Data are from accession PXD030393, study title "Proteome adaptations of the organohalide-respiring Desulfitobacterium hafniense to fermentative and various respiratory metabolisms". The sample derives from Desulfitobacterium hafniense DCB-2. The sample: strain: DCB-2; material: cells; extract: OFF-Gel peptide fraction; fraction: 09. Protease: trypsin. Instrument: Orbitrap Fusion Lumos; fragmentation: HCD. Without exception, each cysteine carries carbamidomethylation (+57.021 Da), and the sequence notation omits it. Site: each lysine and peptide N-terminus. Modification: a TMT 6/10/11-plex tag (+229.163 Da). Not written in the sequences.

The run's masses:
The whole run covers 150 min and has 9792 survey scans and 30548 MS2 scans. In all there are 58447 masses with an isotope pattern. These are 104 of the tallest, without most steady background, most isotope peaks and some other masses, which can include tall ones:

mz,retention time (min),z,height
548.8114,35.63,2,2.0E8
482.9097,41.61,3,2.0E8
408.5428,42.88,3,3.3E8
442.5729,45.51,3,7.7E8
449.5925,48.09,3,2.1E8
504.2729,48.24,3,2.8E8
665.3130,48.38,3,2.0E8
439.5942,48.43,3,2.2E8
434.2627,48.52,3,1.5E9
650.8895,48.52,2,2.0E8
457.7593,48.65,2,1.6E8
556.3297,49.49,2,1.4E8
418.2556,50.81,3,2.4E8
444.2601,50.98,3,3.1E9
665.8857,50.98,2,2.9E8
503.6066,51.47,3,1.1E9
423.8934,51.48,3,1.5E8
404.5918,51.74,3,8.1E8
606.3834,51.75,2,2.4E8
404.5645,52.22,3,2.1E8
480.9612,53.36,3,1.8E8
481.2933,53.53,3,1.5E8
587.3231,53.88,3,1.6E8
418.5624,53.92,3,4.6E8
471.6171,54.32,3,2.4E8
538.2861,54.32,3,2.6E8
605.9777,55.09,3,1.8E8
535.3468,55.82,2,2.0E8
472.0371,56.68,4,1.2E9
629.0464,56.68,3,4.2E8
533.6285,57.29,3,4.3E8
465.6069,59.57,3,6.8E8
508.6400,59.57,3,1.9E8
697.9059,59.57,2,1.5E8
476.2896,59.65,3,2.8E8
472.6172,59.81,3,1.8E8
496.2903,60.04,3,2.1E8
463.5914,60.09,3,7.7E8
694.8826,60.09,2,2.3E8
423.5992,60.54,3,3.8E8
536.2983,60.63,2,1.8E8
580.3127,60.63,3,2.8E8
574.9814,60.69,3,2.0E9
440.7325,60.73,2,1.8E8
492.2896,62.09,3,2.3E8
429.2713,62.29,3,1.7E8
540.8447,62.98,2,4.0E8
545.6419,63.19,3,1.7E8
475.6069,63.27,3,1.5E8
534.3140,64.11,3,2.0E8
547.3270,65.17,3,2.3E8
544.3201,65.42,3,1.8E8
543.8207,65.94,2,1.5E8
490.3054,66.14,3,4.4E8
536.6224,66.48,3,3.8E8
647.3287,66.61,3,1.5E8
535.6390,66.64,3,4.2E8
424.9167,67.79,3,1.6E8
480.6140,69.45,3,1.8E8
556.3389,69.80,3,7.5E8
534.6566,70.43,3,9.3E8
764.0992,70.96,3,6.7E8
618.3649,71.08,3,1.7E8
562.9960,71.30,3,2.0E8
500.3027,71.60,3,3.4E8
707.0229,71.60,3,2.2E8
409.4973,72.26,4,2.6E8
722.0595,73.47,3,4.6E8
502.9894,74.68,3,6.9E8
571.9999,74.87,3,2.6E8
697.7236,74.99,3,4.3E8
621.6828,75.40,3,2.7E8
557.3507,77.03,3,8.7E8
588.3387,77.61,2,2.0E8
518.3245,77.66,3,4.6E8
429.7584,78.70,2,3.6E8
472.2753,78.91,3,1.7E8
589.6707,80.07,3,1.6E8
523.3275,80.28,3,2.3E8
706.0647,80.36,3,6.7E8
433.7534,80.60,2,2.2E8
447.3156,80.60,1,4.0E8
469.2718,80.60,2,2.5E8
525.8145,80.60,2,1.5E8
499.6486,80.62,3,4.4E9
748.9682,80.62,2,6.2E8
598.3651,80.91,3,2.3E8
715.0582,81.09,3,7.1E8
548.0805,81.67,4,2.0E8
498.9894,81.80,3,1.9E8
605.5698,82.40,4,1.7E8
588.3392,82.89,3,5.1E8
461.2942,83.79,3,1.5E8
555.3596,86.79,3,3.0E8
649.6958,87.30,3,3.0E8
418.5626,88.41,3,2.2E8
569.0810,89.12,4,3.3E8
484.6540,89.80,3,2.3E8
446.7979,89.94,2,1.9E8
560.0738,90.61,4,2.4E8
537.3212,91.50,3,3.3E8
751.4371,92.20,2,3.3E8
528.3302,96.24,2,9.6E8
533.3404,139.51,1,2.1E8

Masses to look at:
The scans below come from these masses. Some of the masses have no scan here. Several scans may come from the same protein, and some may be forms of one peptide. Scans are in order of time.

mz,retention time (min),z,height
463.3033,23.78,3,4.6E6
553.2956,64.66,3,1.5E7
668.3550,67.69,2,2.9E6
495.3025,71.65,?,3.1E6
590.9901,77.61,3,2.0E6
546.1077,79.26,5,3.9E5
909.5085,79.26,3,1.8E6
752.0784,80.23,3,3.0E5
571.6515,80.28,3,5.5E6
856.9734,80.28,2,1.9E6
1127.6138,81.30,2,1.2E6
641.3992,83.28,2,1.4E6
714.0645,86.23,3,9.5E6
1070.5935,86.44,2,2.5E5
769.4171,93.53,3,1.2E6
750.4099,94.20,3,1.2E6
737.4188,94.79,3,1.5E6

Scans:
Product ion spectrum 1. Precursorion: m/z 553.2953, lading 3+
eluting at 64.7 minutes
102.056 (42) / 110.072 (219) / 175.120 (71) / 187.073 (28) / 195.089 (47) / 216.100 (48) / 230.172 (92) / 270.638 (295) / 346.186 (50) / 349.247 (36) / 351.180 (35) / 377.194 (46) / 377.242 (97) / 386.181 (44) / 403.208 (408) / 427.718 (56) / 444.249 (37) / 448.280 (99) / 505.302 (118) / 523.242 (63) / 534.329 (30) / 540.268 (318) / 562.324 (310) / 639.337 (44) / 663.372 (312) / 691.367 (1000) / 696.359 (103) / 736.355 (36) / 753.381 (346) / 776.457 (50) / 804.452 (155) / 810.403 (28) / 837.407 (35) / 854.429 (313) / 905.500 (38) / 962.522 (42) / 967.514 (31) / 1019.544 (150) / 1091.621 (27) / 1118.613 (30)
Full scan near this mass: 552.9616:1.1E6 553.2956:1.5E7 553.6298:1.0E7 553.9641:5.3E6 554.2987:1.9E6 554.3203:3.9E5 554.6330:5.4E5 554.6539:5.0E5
Best candidate: FAGGEITGGVHGGNR
Assignment confidence: secure
Other candidates: none found
Fragment annotation: imm E at 102.06 | imm H at 110.07 | y1 at 175.12 | int GE at 187.07 | int HG at 195.09 | int TGG at 216.10 | whole tag at 230.17 | y5(2+) at 270.64 | y3 at 346.19 | a1 at 349.25 | int GGVH at 351.18 | y8(2+) at 377.19 | b1 at 377.24 | y4-NH3 at 386.18 | y4 at 403.21 | y9(2+) at 427.72 | b2 at 448.28 | b3 at 505.30 | y5-NH3 at 523.24 | a4 at 534.33 | y5 at 540.27 | b4 at 562.32 | y6 at 639.34 | a5 at 663.37 | b5 at 691.37 | y7 at 696.36 | y8-NH3 at 736.36 | y8 at 753.38 | a6 at 776.46 | b6 at 804.45 | y9-NH3 at 837.41 | y9 at 854.43 | b7 at 905.50 | b8 at 962.52 | y10 at 967.51 | b9 at 1019.54 | b10 at 1118.61

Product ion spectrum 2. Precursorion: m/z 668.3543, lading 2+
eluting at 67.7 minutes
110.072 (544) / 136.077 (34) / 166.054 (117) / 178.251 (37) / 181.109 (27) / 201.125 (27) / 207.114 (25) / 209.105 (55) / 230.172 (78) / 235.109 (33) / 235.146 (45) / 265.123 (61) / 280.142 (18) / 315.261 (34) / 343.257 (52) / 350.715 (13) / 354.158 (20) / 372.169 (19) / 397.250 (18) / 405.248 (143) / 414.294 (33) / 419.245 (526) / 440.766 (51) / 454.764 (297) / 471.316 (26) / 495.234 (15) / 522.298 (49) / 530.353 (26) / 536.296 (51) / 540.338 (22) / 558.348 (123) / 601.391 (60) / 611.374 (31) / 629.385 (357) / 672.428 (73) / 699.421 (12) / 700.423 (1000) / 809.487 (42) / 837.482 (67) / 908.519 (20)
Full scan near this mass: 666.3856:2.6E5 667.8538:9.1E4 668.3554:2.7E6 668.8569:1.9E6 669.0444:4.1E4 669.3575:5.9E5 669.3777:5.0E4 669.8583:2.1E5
Best candidate: IAGSAAHAYVM[Oxidation]
Assignment confidence: secure
Other candidates: none found
Fragment annotation: imm H at 110.07 | imm Y at 136.08 | y1 at 166.05 | int AH-CO at 181.11 | y2-CH4SO at 201.13 | int AY-CO at 207.11 | int AH at 209.11 | whole tag at 230.17 | int AY at 235.11 | y2 at 265.12 | int AAH at 280.14 | a1 at 315.26 | b1 at 343.26 | int HAY at 372.17 | b2 at 414.29 | b7(2+) at 419.25 | b8(2+) at 454.76 | b3 at 471.32 | a4 at 530.35 | b9(2+) at 536.30 | b4-H2O at 540.34 | b4 at 558.35 | a5 at 601.39 | b5-H2O at 611.37 | b5 at 629.39 | a6 at 672.43 | b6 at 700.42 | a7 at 809.49 | b7 at 837.48 | b8 at 908.52

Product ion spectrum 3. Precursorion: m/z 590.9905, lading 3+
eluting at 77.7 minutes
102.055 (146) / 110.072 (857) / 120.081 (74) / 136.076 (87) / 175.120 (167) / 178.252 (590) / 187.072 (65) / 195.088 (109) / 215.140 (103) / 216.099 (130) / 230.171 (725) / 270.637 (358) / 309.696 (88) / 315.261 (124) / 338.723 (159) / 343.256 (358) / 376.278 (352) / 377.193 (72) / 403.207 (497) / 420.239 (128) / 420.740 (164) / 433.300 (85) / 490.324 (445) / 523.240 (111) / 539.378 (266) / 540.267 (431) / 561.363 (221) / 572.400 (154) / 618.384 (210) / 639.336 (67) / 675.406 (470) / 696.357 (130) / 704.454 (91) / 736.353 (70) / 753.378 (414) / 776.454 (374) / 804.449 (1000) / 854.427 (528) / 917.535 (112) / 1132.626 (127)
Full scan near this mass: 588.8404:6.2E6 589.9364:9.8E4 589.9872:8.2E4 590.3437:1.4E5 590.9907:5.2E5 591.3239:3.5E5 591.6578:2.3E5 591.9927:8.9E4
Compared with scan 1, this peptide measures about 113.09 Da heavier. Shared peaks include that scan's y4, y5, y5(2+), y6, y7, y8, y8(2+) and y9. Shifted by that mass: that scan's b1 to 490.32 (b2 here), b2 to 561.36 (b3 here), b3 to 618.38 (b4 here), b4 to 675.41 (b5 here), b5 to 804.45 (b6 here).
Best candidate: LFAGGEITGGVHGGNR
Assignment confidence: secure
Other candidates: none found
Fragment annotation: imm E at 102.06 | imm H at 110.07 | imm F at 120.08 | y1 at 175.12 | int GE at 187.07 | int HG at 195.09 | int IT at 215.14 | int TGG at 216.10 | whole tag at 230.17 | y5(2+) at 270.64 | a1 at 315.26 | b1 at 343.26 | y8(2+) at 377.19 | y4 at 403.21 | b2 at 490.32 | y5-NH3 at 523.24 | y5 at 540.27 | b3 at 561.36 | b4 at 618.38 | y6 at 639.34 | b5 at 675.41 | y7 at 696.36 | y8-NH3 at 736.35 | y8 at 753.38 | a6 at 776.45 | b6 at 804.45 | y9 at 854.43 | b7 at 917.54 | b10 at 1132.63

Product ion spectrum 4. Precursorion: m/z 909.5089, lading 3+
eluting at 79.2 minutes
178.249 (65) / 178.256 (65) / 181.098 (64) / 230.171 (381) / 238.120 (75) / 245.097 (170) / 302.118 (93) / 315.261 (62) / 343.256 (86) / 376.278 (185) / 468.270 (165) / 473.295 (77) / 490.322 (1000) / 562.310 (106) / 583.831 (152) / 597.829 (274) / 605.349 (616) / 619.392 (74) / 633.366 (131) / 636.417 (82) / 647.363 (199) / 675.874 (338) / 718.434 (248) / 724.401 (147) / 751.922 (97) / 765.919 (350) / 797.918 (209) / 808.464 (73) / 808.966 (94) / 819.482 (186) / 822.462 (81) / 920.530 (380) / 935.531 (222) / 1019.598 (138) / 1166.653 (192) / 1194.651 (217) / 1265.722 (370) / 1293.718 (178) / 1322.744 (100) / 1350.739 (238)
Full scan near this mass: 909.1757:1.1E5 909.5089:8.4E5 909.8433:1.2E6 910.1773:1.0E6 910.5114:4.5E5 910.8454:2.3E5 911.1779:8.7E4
Best candidate: IHRPSDTSAVGPM[Oxidation]LVTTLN[Deamidated]NK
Assignment confidence: secure
Other candidates: none found
Fragment annotation: whole tag at 230.17 | int PM[Oxidation] at 245.10 | int GPM[Oxidation] at 302.12 | a1 at 315.26 | b1 at 343.26 | y1 at 376.28 | b6(2+) at 468.27 | y2-NH3 at 473.30 | y2 at 490.32 | b8(2+) at 562.31 | b9(2+) at 597.83 | y3 at 605.35 | b3-NH3 at 619.39 | b3 at 636.42 | b10(2+) at 647.36 | b11(2+) at 675.87 | y4 at 718.43 | b12(2+) at 724.40 | b13(2+) at 797.92 | y5 at 819.48 | y6 at 920.53 | b6 at 935.53 | y7 at 1019.60 | a9 at 1166.65 | b9 at 1194.65 | a10 at 1265.72 | b10 at 1293.72 | a11 at 1322.74 | b11 at 1350.74

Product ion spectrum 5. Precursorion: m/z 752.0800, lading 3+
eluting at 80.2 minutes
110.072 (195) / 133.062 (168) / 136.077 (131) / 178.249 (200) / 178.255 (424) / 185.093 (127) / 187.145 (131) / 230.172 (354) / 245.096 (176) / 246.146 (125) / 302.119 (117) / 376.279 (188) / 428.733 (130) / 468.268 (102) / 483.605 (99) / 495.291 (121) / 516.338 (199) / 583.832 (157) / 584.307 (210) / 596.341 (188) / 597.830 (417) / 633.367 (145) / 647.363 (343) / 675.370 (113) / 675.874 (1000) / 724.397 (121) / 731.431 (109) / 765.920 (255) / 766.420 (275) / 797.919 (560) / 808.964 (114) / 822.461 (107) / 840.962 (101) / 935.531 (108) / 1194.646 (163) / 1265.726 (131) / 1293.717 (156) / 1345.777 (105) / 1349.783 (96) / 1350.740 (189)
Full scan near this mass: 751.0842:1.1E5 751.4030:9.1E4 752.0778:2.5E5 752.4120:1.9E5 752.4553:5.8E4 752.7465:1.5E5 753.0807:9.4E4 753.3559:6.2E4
Against scan 4, this peptide measures about 472.29 Da lighter. Recurring here: that scan's b9, b9(2+), b10, b10(2+), b11, b11(2+), b12(2+) and b13(2+). Moved by the same mass: scan 4's y3 to 133.06 (y1 here), y4 to 246.15 (y2 here).
Best candidate: IHRPSDTSAVGPM[Oxidation]LVTTLN
Assignment confidence: probable
Other candidates: none found
Fragment annotation: imm H at 110.07 | y1 at 133.06 | int PS at 185.09 | whole tag at 230.17 | int PM[Oxidation] at 245.10 | y2 at 246.15 | int GPM[Oxidation] at 302.12 | b6(2+) at 468.27 | b9(2+) at 597.83 | b10(2+) at 647.36 | b11(2+) at 675.87 | b12(2+) at 724.40 | b13(2+) at 797.92 | b6 at 935.53 | b9 at 1194.65 | a10 at 1265.73 | b10 at 1293.72 | b11 at 1350.74

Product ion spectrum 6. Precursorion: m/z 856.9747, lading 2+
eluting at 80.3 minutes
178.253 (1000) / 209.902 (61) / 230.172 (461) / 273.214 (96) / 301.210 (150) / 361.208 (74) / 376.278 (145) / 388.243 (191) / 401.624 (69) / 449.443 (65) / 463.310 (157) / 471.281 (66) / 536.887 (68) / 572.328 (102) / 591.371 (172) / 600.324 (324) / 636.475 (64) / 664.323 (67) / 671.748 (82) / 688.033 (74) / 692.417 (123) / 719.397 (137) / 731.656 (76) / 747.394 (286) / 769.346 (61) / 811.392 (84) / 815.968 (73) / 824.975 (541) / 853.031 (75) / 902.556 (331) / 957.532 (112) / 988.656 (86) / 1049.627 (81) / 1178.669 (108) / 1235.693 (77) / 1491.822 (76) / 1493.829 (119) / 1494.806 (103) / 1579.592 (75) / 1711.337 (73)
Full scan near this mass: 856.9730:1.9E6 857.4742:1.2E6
Best candidate: ASM[Oxidation]EFPLTQSK
Assignment confidence: secure
Other candidates: none found
Fragment annotation: whole tag at 230.17 | a1 at 273.21 | b1 at 301.21 | y1 at 376.28 | b2 at 388.24 | y2 at 463.31 | b3-CH4SO at 471.28 | y3 at 591.37 | b4-CH4SO at 600.32 | b4 at 664.32 | y4 at 692.42 | b5-CH4SO at 747.39 | b5 at 811.39 | parent-CH4SO(2+) at 824.98 | y6 at 902.56 | b7-CH4SO at 957.53 | y7 at 1049.63 | y8 at 1178.67

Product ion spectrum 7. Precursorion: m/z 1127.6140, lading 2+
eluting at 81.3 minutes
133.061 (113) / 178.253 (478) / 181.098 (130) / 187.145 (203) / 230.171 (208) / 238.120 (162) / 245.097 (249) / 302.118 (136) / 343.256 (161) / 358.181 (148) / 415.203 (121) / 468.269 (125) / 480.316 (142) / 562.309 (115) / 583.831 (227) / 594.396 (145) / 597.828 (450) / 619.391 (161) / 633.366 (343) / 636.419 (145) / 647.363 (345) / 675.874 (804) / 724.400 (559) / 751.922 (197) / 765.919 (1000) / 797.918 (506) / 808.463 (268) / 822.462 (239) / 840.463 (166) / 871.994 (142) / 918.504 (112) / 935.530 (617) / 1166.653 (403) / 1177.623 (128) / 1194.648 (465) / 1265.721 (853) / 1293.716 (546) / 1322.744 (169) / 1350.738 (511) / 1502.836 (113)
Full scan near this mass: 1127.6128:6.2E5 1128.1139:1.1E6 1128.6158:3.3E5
Same neutral mass as scan 5, in a different charge state. Recurring here: scan 5's b9(2+), b10, b10(2+), b11, b11(2+), b12(2+), b13(2+) and y1.
Best candidate: IHRPSDTSAVGPM[Oxidation]LVTTLN
Assignment confidence: secure
Other candidates: none found
Fragment annotation: y1 at 133.06 | whole tag at 230.17 | int PM[Oxidation] at 245.10 | int GPM[Oxidation] at 302.12 | b1 at 343.26 | int PM[Oxidation]L at 358.18 | int GPM[Oxidation]L at 415.20 | b2 at 480.32 | b9(2+) at 597.83 | b3-NH3 at 619.39 | b3 at 636.42 | b10(2+) at 647.36 | b11(2+) at 675.87 | b12(2+) at 724.40 | b13(2+) at 797.92 | b6-NH3 at 918.50 | b6 at 935.53 | a9 at 1166.65 | b9-NH3 at 1177.62 | b9 at 1194.65 | a10 at 1265.72 | b10 at 1293.72 | a11 at 1322.74 | b11 at 1350.74

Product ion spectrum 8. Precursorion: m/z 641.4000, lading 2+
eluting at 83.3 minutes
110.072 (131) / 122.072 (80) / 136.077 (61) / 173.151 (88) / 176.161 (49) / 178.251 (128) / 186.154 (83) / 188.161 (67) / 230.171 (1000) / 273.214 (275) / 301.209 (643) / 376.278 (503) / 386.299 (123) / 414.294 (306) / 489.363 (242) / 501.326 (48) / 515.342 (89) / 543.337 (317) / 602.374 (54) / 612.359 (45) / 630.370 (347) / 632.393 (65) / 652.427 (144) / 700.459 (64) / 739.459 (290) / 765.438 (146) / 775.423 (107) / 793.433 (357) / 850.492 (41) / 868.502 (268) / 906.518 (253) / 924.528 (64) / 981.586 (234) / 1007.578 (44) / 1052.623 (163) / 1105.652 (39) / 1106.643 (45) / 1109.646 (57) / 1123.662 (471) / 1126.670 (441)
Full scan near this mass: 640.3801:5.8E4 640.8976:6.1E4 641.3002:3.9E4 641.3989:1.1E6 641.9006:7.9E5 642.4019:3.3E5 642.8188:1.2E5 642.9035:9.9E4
Best candidate: AIESYIK
Assignment confidence: secure
Other candidates: none found
Fragment annotation: imm Y at 136.08 | whole tag at 230.17 | a1 at 273.21 | b1 at 301.21 | y1 at 376.28 | a2 at 386.30 | b2 at 414.29 | y2 at 489.36 | a3 at 515.34 | b3 at 543.34 | a4 at 602.37 | b4-H2O at 612.36 | b4 at 630.37 | parent-H2O(2+) at 632.39 | y3 at 652.43 | y4 at 739.46 | a5 at 765.44 | b5-H2O at 775.42 | b5 at 793.43 | y5-H2O at 850.49 | y5 at 868.50 | b6 at 906.52 | y6 at 981.59

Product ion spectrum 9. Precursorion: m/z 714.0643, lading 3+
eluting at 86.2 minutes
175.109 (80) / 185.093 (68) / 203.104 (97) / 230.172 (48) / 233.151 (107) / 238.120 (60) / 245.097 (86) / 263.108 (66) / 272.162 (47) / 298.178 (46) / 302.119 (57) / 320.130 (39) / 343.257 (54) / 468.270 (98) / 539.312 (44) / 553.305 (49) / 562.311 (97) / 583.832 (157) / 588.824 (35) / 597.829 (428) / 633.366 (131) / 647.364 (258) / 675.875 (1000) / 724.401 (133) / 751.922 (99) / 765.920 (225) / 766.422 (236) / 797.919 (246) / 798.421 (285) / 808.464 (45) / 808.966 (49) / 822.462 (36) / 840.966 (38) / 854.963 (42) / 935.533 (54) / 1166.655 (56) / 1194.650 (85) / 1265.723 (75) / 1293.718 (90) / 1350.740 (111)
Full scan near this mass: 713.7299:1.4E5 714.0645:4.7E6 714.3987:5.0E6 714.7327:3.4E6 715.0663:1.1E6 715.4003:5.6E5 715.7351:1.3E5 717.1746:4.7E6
Compared with scan 7, the neutral mass is about 114.04 Da lighter. The peaks in common include scan 7's b9, b9(2+), b10, b10(2+), b11, b11(2+), b12(2+) and b13(2+).
Best candidate: IHRPSDTSAVGPM[Oxidation]LVTTL
Assignment confidence: secure
Other candidates: none found
Fragment annotation: int TT-CO at 175.11 | int PS at 185.09 | int TT at 203.10 | whole tag at 230.17 | y2 at 233.15 | int PM[Oxidation] at 245.10 | int GPM[Oxidation] at 302.12 | b1 at 343.26 | b6(2+) at 468.27 | b8-H2O(2+) at 553.31 | b8(2+) at 562.31 | b9-H2O(2+) at 588.82 | b9(2+) at 597.83 | b10(2+) at 647.36 | b11(2+) at 675.88 | b12(2+) at 724.40 | b13(2+) at 797.92 | b13(2+)+i at 798.42 | b6 at 935.53 | a9 at 1166.66 | b9 at 1194.65 | a10 at 1265.72 | b10 at 1293.72 | b11 at 1350.74

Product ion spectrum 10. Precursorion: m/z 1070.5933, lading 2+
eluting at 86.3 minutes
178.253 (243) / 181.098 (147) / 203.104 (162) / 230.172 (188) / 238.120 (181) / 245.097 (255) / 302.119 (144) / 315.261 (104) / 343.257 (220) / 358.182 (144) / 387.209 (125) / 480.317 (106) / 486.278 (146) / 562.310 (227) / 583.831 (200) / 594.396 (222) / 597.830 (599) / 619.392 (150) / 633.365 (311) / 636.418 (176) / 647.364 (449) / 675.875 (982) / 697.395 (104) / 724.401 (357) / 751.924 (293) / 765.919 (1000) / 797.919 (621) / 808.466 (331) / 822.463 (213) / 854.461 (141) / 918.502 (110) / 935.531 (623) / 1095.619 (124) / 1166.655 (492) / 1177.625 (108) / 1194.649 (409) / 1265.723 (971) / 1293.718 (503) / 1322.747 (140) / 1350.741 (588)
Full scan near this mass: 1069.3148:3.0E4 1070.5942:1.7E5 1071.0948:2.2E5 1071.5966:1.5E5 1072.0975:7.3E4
The same neutral mass as scan 9, at another charge and at about the same time. The peaks in common include scan 9's b9, b9(2+), b10, b10(2+), b11, b11(2+), b12(2+) and b13(2+).
Best candidate: IHRPSDTSAVGPM[Oxidation]LVTTL
Assignment confidence: secure
Other candidates: none found
Fragment annotation: int TT at 203.10 | whole tag at 230.17 | int PM[Oxidation] at 245.10 | int GPM[Oxidation] at 302.12 | a1 at 315.26 | b1 at 343.26 | int PM[Oxidation]L at 358.18 | b2 at 480.32 | b9(2+) at 597.83 | b3-NH3 at 619.39 | b3 at 636.42 | b10(2+) at 647.36 | b11(2+) at 675.88 | b12(2+) at 724.40 | b13(2+) at 797.92 | b14(2+) at 854.46 | b6-NH3 at 918.50 | b6 at 935.53 | a9 at 1166.66 | b9-NH3 at 1177.63 | b9 at 1194.65 | a10 at 1265.72 | b10 at 1293.72 | a11 at 1322.75 | b11 at 1350.74

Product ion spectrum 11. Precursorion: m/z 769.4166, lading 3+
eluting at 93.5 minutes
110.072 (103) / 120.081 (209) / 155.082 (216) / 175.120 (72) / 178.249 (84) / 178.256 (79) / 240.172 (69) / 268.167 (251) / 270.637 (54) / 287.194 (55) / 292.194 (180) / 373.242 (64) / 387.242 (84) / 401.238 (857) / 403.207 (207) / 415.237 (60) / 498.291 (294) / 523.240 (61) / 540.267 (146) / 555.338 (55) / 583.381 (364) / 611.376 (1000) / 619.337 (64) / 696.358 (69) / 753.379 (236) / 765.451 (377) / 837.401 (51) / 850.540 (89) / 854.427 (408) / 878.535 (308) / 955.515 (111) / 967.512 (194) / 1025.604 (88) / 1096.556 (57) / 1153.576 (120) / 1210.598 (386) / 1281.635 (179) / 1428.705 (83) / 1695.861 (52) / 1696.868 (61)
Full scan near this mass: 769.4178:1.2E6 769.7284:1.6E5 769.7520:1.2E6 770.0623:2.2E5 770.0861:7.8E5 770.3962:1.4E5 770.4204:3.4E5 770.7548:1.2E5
Against scan 3, this peptide measures about 535.28 Da heavier. Recurring here: that scan's y1, y4, y5, y5(2+), y7, y8 and y9. Moved by the same mass: that scan's b1 to 878.54 (b7 here), b2 to 1025.60 (b8 here).
Best candidate: GNPIPGLFAGGEITGGVHGGNR
Assignment confidence: secure
Other candidates: none found
Fragment annotation: imm H at 110.07 | imm F at 120.08 | int PG at 155.08 | y1 at 175.12 | int IPG at 268.17 | y5(2+) at 270.64 | b1 at 287.19 | a2 at 373.24 | b2 at 401.24 | y4 at 403.21 | int PGLF at 415.24 | b3 at 498.29 | y5-NH3 at 523.24 | y5 at 540.27 | a4 at 583.38 | b4 at 611.38 | y7 at 696.36 | y8 at 753.38 | b6 at 765.45 | y9-NH3 at 837.40 | a7 at 850.54 | y9 at 854.43 | b7 at 878.54 | y10 at 967.51 | b8 at 1025.60 | y11 at 1096.56 | y12 at 1153.58 | y13 at 1210.60 | y14 at 1281.64 | y15 at 1428.71 | y18 at 1695.86 | y18+i at 1696.87

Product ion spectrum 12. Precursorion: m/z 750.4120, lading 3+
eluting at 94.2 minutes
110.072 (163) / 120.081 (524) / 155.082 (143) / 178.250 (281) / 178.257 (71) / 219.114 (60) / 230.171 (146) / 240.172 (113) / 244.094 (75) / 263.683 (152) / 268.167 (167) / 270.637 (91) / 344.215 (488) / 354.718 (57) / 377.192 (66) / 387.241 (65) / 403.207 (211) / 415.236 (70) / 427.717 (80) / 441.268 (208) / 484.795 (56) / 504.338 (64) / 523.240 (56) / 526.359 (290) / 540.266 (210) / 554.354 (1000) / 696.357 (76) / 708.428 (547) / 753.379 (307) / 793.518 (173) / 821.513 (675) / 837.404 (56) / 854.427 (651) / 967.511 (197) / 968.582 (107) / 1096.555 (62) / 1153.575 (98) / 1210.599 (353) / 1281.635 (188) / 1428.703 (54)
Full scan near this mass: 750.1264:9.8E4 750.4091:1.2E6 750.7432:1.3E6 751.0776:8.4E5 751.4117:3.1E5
Compared with scan 11, the neutral mass is about 57.01 Da lighter. Recurring here: that scan's y8, y9, y10, y11, y12, y13, y14 and y15. Moved by the same mass: that scan's b2 to 344.22 (b1 here), b3 to 441.27 (b2 here), b4 to 554.35 (b3 here), b6 to 708.43 (b5 here), b7 to 821.51 (b6 here).
Best candidate: NPIPGLFAGGEITGGVHGGNR
Assignment confidence: secure
Other candidates: none found
Fragment annotation: imm H at 110.07 | imm F at 120.08 | int PG at 155.08 | int FA at 219.11 | whole tag at 230.17 | int GGE at 244.09 | int IPG at 268.17 | y5(2+) at 270.64 | b1 at 344.22 | y8(2+) at 377.19 | y4 at 403.21 | int PGLF at 415.24 | y9(2+) at 427.72 | b2 at 441.27 | y5-NH3 at 523.24 | a3 at 526.36 | y5 at 540.27 | b3 at 554.35 | y7 at 696.36 | b5 at 708.43 | y8 at 753.38 | a6 at 793.52 | b6 at 821.51 | y9-NH3 at 837.40 | y9 at 854.43 | y10 at 967.51 | b7 at 968.58 | y11 at 1096.56 | y12 at 1153.58 | y13 at 1210.60 | y14 at 1281.64 | y15 at 1428.70

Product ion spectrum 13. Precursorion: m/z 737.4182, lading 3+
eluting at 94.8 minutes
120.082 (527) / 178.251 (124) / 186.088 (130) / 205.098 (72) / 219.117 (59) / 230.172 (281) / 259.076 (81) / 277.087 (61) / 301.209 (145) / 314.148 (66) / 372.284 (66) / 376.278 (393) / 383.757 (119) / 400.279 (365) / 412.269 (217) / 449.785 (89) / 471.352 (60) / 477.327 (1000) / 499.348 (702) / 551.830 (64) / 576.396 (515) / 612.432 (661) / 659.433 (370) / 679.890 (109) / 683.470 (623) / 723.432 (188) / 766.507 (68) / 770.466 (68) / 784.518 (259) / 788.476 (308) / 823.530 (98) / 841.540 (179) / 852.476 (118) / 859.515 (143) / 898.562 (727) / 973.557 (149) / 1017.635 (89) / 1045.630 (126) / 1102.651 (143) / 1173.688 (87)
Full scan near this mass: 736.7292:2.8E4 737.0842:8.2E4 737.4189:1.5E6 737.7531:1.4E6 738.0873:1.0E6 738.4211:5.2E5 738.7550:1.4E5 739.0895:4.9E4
Best candidate: AVVLATGGFGANAEM[Oxidation]VTK
Assignment confidence: secure
Other candidates: none found
Fragment annotation: imm F at 120.08 | int AN at 186.09 | int GF at 205.10 | whole tag at 230.17 | int EM[Oxidation]-H2O at 259.08 | int EM[Oxidation] at 277.09 | b1 at 301.21 | int GANA at 314.15 | a2 at 372.28 | y1 at 376.28 | b2 at 400.28 | a3 at 471.35 | y2 at 477.33 | b3 at 499.35 | y3 at 576.40 | b4 at 612.43 | y4-CH4SO at 659.43 | b5 at 683.47 | y4 at 723.43 | b6-H2O at 766.51 | b6 at 784.52 | y5-CH4SO at 788.48 | b7-H2O at 823.53 | b7 at 841.54 | y5 at 852.48 | y6-CH4SO at 859.52 | b8 at 898.56 | y7-CH4SO at 973.56 | a9 at 1017.64 | b9 at 1045.63 | b10 at 1102.65 | b11 at 1173.69

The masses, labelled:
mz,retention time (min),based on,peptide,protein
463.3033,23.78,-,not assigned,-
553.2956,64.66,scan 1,FAGGEITGGVHGGNR,Urocanate reductase (B8FUP4)
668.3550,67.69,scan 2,IAGSAAHAYVM[Oxidation],Urocanate reductase (B8FUP4)
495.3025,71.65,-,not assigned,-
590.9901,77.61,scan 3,LFAGGEITGGVHGGNR,Urocanate reductase (B8FUP4)
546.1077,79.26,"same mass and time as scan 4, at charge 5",IHRPSDTSAVGPM[Oxidation]LVTTLN[Deamidated]NK,Urocanate reductase (B8FUP4)
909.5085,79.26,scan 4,IHRPSDTSAVGPM[Oxidation]LVTTLN[Deamidated]NK,Urocanate reductase (B8FUP4)
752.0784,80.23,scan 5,IHRPSDTSAVGPM[Oxidation]LVTTLN,Urocanate reductase (B8FUP4)
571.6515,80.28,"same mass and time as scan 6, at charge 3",ASM[Oxidation]EFPLTQSK,Urocanate reductase (B8FUP4)
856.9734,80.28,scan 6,ASM[Oxidation]EFPLTQSK,Urocanate reductase (B8FUP4)
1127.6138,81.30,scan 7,IHRPSDTSAVGPM[Oxidation]LVTTLN,Urocanate reductase (B8FUP4)
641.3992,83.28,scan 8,AIESYIK,Urocanate reductase (B8FUP4)
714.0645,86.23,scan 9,IHRPSDTSAVGPM[Oxidation]LVTTL,Urocanate reductase (B8FUP4)
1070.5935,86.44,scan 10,IHRPSDTSAVGPM[Oxidation]LVTTL,Urocanate reductase (B8FUP4)
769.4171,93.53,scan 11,GNPIPGLFAGGEITGGVHGGNR,Urocanate reductase (B8FUP4)
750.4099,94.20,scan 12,NPIPGLFAGGEITGGVHGGNR,Urocanate reductase (B8FUP4)
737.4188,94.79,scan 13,AVVLATGGFGANAEM[Oxidation]VTK,Urocanate reductase (B8FUP4)

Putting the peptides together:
- Scans 1, 2, 3, 4, 5, 6, 7, 8, 9, 10, 11, 12 and 13: 11 peptides of Urocanate reductase (Dhaf_4309, B8FUP4). These scans cover residues 161-181, 224-241, 347-353, 399-409, 439-460 and 475-485 of its 598 residues.